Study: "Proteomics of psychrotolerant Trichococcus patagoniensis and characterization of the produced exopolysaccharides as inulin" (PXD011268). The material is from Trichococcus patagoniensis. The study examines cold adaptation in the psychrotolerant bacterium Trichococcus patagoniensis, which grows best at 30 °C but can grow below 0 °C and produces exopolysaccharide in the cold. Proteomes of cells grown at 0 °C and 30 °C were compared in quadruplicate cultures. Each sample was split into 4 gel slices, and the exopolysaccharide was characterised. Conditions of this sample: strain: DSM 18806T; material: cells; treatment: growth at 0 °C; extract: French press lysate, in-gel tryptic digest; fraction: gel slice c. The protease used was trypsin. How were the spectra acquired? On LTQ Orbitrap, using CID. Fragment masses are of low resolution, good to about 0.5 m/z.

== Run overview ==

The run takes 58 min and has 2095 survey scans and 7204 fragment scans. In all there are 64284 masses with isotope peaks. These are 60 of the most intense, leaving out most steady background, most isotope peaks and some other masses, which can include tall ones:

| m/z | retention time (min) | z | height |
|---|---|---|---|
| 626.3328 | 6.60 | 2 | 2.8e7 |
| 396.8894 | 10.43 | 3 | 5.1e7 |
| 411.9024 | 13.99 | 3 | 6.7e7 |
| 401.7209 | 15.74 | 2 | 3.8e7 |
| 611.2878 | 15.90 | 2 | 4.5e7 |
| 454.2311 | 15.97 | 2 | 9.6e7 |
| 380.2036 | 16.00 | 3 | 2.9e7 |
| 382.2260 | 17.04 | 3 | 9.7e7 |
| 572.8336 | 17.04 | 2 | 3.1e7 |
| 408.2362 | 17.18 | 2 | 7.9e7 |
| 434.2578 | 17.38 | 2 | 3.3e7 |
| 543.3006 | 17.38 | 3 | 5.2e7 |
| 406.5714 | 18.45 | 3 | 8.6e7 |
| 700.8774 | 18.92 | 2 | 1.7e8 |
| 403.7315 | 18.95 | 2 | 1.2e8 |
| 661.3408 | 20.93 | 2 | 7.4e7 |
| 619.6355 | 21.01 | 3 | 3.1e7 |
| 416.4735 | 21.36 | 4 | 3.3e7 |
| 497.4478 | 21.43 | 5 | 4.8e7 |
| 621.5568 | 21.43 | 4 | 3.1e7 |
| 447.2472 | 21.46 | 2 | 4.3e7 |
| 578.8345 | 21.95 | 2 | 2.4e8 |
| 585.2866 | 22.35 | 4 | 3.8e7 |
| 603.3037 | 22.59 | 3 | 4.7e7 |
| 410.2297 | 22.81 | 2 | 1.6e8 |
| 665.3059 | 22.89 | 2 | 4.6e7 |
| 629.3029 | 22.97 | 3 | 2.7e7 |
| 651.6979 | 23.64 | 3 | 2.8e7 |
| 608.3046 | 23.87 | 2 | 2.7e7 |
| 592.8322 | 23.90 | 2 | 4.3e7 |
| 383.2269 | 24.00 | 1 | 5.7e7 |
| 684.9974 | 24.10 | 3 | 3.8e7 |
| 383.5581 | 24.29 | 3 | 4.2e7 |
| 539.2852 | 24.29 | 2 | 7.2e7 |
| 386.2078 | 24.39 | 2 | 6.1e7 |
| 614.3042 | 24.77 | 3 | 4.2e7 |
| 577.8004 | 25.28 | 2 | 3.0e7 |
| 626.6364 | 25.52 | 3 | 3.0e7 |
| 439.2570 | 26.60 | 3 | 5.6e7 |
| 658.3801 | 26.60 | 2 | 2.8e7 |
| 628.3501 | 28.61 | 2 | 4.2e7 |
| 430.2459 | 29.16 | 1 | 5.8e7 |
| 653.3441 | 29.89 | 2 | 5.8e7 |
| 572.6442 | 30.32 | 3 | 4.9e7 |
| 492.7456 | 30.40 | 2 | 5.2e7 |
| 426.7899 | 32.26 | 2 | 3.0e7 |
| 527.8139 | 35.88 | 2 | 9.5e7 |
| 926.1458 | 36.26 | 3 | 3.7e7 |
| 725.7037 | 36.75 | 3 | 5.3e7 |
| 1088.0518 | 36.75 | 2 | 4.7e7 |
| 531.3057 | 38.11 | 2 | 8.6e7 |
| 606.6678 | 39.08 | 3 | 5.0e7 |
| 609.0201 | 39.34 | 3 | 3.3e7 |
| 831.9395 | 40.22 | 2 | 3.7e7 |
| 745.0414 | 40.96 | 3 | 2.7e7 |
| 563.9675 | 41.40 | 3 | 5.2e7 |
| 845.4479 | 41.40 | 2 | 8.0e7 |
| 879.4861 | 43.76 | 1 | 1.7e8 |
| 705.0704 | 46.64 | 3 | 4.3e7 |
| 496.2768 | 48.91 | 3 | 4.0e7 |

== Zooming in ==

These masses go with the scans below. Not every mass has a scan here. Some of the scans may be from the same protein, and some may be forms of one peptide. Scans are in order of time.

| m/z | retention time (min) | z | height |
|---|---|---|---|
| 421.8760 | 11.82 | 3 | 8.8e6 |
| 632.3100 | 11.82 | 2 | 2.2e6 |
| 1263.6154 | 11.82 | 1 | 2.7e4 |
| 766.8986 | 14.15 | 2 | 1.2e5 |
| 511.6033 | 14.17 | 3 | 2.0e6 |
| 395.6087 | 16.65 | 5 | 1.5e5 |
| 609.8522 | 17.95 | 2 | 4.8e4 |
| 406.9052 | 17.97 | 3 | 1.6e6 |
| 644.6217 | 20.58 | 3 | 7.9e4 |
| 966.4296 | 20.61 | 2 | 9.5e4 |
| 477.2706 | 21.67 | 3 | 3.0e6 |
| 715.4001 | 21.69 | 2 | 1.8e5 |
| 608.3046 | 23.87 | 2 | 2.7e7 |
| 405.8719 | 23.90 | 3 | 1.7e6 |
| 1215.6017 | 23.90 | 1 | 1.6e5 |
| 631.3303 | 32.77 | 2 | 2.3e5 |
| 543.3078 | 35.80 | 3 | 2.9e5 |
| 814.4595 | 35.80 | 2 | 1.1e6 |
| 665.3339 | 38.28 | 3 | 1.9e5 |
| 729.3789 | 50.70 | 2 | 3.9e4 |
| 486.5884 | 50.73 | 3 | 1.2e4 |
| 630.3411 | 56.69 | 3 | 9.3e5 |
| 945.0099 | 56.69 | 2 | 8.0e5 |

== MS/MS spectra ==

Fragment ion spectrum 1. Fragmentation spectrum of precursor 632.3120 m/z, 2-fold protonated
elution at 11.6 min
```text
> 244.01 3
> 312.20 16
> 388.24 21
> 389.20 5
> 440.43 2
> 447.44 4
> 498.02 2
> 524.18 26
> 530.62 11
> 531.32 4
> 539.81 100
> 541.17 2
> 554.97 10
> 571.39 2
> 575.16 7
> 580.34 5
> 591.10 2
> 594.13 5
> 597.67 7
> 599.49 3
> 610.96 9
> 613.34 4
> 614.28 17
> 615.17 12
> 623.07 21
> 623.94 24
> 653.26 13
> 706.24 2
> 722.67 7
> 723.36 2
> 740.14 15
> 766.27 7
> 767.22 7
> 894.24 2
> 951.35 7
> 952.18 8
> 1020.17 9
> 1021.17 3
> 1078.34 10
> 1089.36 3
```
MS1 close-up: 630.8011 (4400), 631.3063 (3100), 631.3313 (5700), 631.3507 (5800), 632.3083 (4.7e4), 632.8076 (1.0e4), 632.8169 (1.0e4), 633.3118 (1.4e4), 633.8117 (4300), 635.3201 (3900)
Peak assignments:
539.81	y9++
524.18	y4
623.07	precursor-H2O++
312.20	y2
740.14	b7
653.26	y5
530.62	y9-H2O++
1078.34	y9
610.96	b6
952.18	b9
766.27	y6
575.16	y10++
594.13	b6-NH3
1089.36	b10
894.24	y7
723.36	b7-NH3
498.02	b5
ID: NAPSQLEPDHR
Match confidence: 99%
Protein: DEAD-box ATP-dependent RNA helicase CshB (cshB, A0A2T5ILC8)

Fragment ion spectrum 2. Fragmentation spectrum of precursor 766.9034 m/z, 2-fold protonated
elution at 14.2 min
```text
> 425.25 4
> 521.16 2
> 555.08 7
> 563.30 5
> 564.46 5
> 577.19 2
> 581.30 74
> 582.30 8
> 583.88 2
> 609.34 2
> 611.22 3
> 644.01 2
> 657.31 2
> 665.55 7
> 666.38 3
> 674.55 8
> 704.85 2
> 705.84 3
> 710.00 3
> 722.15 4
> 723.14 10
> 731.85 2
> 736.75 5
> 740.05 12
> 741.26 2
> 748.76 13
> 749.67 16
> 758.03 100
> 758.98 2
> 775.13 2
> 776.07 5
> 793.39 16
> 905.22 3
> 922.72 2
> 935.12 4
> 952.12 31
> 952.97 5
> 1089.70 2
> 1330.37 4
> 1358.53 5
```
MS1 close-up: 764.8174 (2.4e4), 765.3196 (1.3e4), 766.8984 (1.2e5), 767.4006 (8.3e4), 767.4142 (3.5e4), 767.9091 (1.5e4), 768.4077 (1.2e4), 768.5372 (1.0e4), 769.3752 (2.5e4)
Against scan 1, the neutral mass is about 269.18 Da heavier. Recurring here: scan 1's b6. Moved by the same mass, divided by the ion's charge: scan 1's b10 to 1358.53 (b12 here), y2 to 581.30 (y4 here), y4 to 793.39 (y6 here), y9++ to 674.55 (y11++ here), y10++ to 710.00 (y12++ here).
Peak assignments:
758.03	precursor-H2O++
581.30	y4
793.39	y6
723.14	b7-NH3
674.55	y11++
563.30	y4-H2O
1358.53	b12
722.15	b7-H2O
611.22	b6
710.00	y12++
ID: NAPSQLEPDHRIR
Match confidence: 99%
Protein: DEAD-box ATP-dependent RNA helicase CshB (cshB, A0A2T5ILC8)

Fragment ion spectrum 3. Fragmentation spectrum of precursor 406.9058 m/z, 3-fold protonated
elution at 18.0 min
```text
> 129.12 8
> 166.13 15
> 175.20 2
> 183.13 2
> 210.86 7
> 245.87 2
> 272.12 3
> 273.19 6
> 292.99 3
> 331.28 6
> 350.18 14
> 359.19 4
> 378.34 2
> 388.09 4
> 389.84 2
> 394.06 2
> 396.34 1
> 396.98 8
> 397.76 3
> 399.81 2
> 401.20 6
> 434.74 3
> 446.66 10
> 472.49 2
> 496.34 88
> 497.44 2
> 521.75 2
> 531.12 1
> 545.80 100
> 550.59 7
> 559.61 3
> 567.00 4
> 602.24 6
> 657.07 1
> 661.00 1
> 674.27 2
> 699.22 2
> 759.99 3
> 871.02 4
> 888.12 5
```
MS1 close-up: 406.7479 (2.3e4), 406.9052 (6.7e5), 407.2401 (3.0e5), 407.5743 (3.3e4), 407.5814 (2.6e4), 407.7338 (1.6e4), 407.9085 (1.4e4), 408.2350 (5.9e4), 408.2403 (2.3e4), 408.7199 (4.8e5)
Peak assignments:
496.34	y8++
166.13	y2++
446.66	y3 or y7++
401.20	precursor-H2O+++
175.20	y1
ID: KVVAFEVDRR
Match confidence: 99%
Protein: Ribosomal RNA small subunit methyltransferase A (rsmA, A0A2T5IPB5)

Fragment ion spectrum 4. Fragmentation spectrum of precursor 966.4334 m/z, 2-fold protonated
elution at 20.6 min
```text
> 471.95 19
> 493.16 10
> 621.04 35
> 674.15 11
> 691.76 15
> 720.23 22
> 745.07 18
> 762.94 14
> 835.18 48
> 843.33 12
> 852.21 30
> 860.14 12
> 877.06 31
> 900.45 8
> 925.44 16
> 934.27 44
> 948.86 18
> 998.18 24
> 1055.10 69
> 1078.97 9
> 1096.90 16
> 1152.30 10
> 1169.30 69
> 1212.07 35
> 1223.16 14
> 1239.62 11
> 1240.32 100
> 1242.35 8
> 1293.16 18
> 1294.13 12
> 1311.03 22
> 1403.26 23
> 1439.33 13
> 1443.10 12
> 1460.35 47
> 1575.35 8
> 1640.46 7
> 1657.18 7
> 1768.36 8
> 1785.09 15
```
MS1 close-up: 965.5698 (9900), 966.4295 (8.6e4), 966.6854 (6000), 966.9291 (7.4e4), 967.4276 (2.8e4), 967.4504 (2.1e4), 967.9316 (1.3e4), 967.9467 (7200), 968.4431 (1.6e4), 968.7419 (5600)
Peak assignments:
1240.32	y11
1055.10	y9
1169.30	y10
835.18	y7
1460.35	y13
934.27	b10
621.04	y5
1212.07	b12
877.06	b9
852.21	y16++
998.18	y8
1403.26	y12
720.23	y6
471.95	b5
745.07	b8-H2O
762.94	b8
1439.33	b14
843.33	y16-H2O++
860.14	b9-NH3
674.15	b7-H2O
493.16	y4
1152.30	y10-NH3
1575.35	y14
900.45	y17-H2O++
1768.36	b17-NH3
1640.46	b16-NH3
ID: IDGADGYANGYDVQM[Oxidation]AQK
Match confidence: 99%
Protein: Amino acid ABC transporter substrate-binding protein (PAAT family) (C8U37_101212, A0A2T5IRC8)

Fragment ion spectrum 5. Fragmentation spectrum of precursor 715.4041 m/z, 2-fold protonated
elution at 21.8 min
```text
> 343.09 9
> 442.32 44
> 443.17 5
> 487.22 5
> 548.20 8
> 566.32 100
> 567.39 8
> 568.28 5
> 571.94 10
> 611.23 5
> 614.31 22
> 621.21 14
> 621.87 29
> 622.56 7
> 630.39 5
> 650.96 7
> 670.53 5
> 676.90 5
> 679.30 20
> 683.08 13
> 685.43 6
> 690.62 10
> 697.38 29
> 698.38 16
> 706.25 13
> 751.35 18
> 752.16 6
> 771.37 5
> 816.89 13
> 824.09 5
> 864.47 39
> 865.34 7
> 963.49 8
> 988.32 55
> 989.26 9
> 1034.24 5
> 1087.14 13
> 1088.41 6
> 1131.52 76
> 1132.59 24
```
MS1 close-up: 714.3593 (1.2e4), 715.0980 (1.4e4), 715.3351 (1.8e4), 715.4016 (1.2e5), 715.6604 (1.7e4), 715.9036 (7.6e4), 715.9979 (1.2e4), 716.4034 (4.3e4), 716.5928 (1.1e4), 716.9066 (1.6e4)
Peak assignments:
566.32	b6
1131.52	y11
988.32	b10
442.32	y4
864.47	y8
1132.59	y11 iso1
614.31	y6
679.30	b7
751.35	y7
706.25	precursor-H2O++
343.09	y3
989.26	b10 iso1
963.49	y9
567.39	b6 iso1
548.20	b6-H2O
865.34	y8 iso1
752.16	y7 iso1
630.39	y12++
443.17	y4 iso1
ID: GIQPAVLHGDVPAR
Match confidence: 99%
Protein: DEAD-box ATP-dependent RNA helicase CshB (cshB, A0A2T5ILC8)

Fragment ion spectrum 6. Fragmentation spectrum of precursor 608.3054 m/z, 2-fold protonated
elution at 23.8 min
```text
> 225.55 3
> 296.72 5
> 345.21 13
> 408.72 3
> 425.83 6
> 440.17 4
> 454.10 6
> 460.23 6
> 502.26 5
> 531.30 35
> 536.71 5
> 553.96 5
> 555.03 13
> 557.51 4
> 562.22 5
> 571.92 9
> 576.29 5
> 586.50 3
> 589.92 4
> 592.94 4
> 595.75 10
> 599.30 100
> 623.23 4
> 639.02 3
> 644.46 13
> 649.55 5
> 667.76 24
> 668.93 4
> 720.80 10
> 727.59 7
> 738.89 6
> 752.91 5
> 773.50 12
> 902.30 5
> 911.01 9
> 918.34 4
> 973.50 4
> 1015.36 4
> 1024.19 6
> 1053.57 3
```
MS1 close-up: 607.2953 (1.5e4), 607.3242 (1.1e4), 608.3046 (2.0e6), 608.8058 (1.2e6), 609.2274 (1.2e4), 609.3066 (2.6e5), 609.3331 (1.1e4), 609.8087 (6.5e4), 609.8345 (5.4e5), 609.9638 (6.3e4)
Peak assignments:
599.30	precursor-H2O++
531.30	y5
555.03	b5-NH3
644.46	y6
345.21	y3
773.50	y7
460.23	y4
902.30	y8
973.50	y9
ID: QNAEEIADGLR
Match confidence: 99%
Protein: DEAD-box ATP-dependent RNA helicase CshB (cshB, A0A2T5ILC8)

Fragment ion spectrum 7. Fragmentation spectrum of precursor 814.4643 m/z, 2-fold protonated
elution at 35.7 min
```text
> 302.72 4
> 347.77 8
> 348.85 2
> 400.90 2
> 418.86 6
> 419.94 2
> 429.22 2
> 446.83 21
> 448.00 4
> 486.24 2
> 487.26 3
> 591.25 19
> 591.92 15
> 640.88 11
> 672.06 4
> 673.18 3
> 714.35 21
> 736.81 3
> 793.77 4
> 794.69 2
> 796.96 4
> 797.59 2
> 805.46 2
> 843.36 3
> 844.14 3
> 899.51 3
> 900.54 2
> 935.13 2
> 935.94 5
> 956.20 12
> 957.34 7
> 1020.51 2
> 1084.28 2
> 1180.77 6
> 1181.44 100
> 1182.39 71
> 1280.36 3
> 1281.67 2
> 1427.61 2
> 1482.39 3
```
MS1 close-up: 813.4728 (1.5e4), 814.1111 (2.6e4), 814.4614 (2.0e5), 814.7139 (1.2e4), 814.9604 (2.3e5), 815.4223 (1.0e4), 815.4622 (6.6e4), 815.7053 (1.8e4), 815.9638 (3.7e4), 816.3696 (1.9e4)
Peak assignments:
1181.44	y11
1182.39	y11 iso1
446.83	b4
714.35	y13++
591.25	y11++
956.20	y9
640.88	y12++
347.77	b3
957.34	y9 iso1
418.86	a4
672.06	b6
448.00	b4 iso1
1280.36	y12
ID: TVFVPQPNVDSAILK
Match confidence: 90%
Protein: Ribosomal RNA small subunit methyltransferase A (rsmA, A0A2T5IPB5)

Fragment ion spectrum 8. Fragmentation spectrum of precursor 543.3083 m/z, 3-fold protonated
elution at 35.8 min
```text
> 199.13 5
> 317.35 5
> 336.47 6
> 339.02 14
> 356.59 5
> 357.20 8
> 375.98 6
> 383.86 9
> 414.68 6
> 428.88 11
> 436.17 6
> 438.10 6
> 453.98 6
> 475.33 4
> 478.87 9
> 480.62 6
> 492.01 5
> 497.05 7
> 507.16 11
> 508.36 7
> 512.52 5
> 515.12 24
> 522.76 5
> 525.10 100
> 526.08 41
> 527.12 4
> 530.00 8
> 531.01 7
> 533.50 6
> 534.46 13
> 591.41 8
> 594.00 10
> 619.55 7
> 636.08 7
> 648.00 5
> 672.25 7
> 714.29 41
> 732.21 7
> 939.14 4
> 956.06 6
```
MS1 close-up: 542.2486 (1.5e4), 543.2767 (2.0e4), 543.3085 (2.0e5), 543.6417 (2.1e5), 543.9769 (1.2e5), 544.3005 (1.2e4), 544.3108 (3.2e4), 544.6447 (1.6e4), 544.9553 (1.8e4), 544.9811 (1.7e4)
The same neutral mass as scan 7, in a different charge state and at about the same time. The peaks in common include scan 7's b6, y11++ and y13++.
Peak assignments:
714.29	y13++
478.87	y9++
591.41	y11++
672.25	b6
492.01	b9++
ID: TVFVPQPNVDSAILK
Match confidence: 85%
Alternatives: anything else (prob. 15%)
Protein: Ribosomal RNA small subunit methyltransferase A (rsmA, A0A2T5IPB5)

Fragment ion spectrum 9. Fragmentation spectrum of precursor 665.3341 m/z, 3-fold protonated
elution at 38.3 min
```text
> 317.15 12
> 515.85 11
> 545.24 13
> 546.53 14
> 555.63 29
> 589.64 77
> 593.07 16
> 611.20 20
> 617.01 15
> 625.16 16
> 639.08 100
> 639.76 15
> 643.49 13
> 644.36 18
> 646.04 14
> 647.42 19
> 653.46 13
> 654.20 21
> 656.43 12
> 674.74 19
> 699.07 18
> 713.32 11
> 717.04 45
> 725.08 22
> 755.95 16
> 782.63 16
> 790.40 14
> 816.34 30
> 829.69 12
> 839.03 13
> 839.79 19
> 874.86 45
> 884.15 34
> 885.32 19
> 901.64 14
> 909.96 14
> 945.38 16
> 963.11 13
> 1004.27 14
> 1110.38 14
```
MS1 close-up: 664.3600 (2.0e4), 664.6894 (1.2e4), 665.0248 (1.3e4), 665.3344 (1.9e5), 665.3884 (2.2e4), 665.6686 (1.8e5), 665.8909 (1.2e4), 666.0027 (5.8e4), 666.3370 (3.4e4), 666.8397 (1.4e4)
Peak assignments:
639.08	b10++
589.64	b9++
717.04	y7
874.86	b15++
884.15	b7
816.34	y8
555.63	y10++
725.08	b12++
674.74	b11++
885.32	b7 iso1
699.07	y7-H2O
782.63	b13++
755.95	b6
593.07	b5
646.04	y6
1110.38	y10
839.03	b14++
963.11	y9
545.24	y5
317.15	y3
ID: VHNLEYQFM[Oxidation]VATDLAAR
Match confidence: 99%
Protein: DEAD-box ATP-dependent RNA helicase CshB (cshB, A0A2T5ILC8)

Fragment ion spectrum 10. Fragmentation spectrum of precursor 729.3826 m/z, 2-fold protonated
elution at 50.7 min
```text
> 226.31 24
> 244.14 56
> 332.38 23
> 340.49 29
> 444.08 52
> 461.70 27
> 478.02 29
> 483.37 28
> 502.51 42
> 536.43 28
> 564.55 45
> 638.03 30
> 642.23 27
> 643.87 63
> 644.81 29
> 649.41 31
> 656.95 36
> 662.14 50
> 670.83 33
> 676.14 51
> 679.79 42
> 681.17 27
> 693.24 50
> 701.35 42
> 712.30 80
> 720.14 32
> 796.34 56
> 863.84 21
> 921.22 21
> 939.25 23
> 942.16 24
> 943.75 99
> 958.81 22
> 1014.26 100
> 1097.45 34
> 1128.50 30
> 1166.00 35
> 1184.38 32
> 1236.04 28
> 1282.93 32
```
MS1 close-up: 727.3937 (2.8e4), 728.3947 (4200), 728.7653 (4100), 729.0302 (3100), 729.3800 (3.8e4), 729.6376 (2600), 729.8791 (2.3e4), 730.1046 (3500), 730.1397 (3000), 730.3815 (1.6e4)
Peak assignments:
1014.26	y8
796.34	y6
444.08	b4
662.14	b6
679.79	y11++
1184.38	b10
720.14	precursor-H2O++
649.41	y5
939.25	b8-NH3
ID: VTNEAFFFDLVR
Match confidence: 99%
Protein: Ribosomal RNA small subunit methyltransferase A (rsmA, A0A2T5IPB5)

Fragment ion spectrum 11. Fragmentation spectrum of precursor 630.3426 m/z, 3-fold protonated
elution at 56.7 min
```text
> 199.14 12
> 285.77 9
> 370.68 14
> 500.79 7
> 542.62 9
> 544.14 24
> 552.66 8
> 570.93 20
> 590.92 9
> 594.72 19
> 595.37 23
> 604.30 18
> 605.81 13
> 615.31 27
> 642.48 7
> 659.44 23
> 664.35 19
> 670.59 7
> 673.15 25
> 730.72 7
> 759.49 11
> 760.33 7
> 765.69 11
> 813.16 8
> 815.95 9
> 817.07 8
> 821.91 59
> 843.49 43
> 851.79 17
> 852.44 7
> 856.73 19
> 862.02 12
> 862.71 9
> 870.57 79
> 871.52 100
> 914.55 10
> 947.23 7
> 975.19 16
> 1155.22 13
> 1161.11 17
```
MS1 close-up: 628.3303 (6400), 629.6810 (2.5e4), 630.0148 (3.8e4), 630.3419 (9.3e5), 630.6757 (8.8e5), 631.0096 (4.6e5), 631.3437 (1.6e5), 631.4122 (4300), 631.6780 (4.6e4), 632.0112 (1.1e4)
Peak assignments:
871.52	b17++
843.49	y8
615.31	y6
673.15	b13++
544.14	y5
595.37	y11++
570.93	b6
664.35	b13-H2O++
851.79	y16++
975.19	b9
765.69	b15++
914.55	y9
862.71	b17-H2O++
813.16	b16-H2O++
730.72	b14++
ID: GEALSIEQFADLANALVK
Match confidence: 99%
Protein: Ribosomal RNA small subunit methyltransferase A (rsmA, A0A2T5IPB5)

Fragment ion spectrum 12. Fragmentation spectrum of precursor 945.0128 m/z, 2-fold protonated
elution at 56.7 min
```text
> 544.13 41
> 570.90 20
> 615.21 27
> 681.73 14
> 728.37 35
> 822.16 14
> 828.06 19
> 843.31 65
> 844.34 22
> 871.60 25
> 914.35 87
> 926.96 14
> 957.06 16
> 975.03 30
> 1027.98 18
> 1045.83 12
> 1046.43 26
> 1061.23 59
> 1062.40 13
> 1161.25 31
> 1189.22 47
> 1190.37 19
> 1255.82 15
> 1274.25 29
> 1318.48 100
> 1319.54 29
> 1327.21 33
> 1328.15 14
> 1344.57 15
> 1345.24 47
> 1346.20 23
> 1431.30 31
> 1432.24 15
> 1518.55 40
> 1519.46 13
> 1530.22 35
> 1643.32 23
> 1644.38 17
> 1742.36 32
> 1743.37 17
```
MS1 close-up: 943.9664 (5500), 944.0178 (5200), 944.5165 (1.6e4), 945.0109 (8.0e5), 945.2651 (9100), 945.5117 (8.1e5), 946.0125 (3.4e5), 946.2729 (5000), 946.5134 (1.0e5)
Same neutral mass as scan 11, in a different charge state and at about the same time. Recurring here: that scan's b6, b9, y5, y6, y8 and y9.
Peak assignments:
1318.48	y12
914.35	y9
843.31	y8
1061.23	y10
1345.24	b13
1189.22	y11
544.13	y5
1518.55	y14
728.37	y7
1431.30	y13
1161.25	b11
975.03	b9
1319.54	y12 iso1
1274.25	b12
615.21	y6
1046.43	b10
1346.20	b13 iso1
844.34	y8 iso1
570.90	b6
1190.37	y11 iso1
828.06	b8
957.06	b9-H2O
1432.24	y13 iso1
1519.46	y14 iso1
1062.40	y10 iso1
ID: GEALSIEQFADLANALVK
Match confidence: 99%
Protein: Ribosomal RNA small subunit methyltransferase A (rsmA, A0A2T5IPB5)

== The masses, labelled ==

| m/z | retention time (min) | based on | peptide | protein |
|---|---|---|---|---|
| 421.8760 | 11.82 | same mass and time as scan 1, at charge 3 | NAPSQLEPDHR | cshB |
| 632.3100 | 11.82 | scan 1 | NAPSQLEPDHR | cshB |
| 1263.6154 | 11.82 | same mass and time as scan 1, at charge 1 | NAPSQLEPDHR | cshB |
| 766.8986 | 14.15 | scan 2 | NAPSQLEPDHRIR | cshB |
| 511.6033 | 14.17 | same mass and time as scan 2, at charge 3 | NAPSQLEPDHRIR | cshB |
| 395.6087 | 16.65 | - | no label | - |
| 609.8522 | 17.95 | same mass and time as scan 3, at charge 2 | KVVAFEVDRR | rsmA |
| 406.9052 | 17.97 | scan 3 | KVVAFEVDRR | rsmA |
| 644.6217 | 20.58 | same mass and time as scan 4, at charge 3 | IDGADGYANGYDVQM[Oxidation]AQK | Amino acid ABC transporter substrate-binding protein (PAAT family) (A0A2T5IRC8) |
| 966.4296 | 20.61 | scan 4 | IDGADGYANGYDVQM[Oxidation]AQK | Amino acid ABC transporter substrate-binding protein (PAAT family) (A0A2T5IRC8) |
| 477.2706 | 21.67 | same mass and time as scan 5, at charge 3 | GIQPAVLHGDVPAR | cshB |
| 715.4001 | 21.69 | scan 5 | GIQPAVLHGDVPAR | cshB |
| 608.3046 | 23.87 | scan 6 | QNAEEIADGLR | cshB |
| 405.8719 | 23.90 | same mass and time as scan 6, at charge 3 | QNAEEIADGLR | cshB |
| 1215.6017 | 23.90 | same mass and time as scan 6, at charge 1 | QNAEEIADGLR | cshB |
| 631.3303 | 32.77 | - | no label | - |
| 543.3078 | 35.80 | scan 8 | TVFVPQPNVDSAILK | rsmA |
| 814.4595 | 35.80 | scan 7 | TVFVPQPNVDSAILK | rsmA |
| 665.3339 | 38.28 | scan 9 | VHNLEYQFM[Oxidation]VATDLAAR | cshB |
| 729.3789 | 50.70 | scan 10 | VTNEAFFFDLVR | rsmA |
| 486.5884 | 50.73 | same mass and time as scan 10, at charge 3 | VTNEAFFFDLVR | rsmA |
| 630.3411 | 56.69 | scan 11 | GEALSIEQFADLANALVK | rsmA |
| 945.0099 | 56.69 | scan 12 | GEALSIEQFADLANALVK | rsmA |

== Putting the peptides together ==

- Scans 1, 2, 5, 6 and 9: 5 peptides of DEAD-box ATP-dependent RNA helicase CshB (cshB, A0A2T5ILC8). These scans cover residues 253-263, 266-279, 288-304 and 387-399 of its 438 residues.
- Scans 3, 7, 8, 10, 11 and 12: 4 peptides of Ribosomal RNA small subunit methyltransferase A (rsmA, A0A2T5IPB5). These scans cover residues 77-86, 198-212, 223-234 and 277-294 of its 299 residues.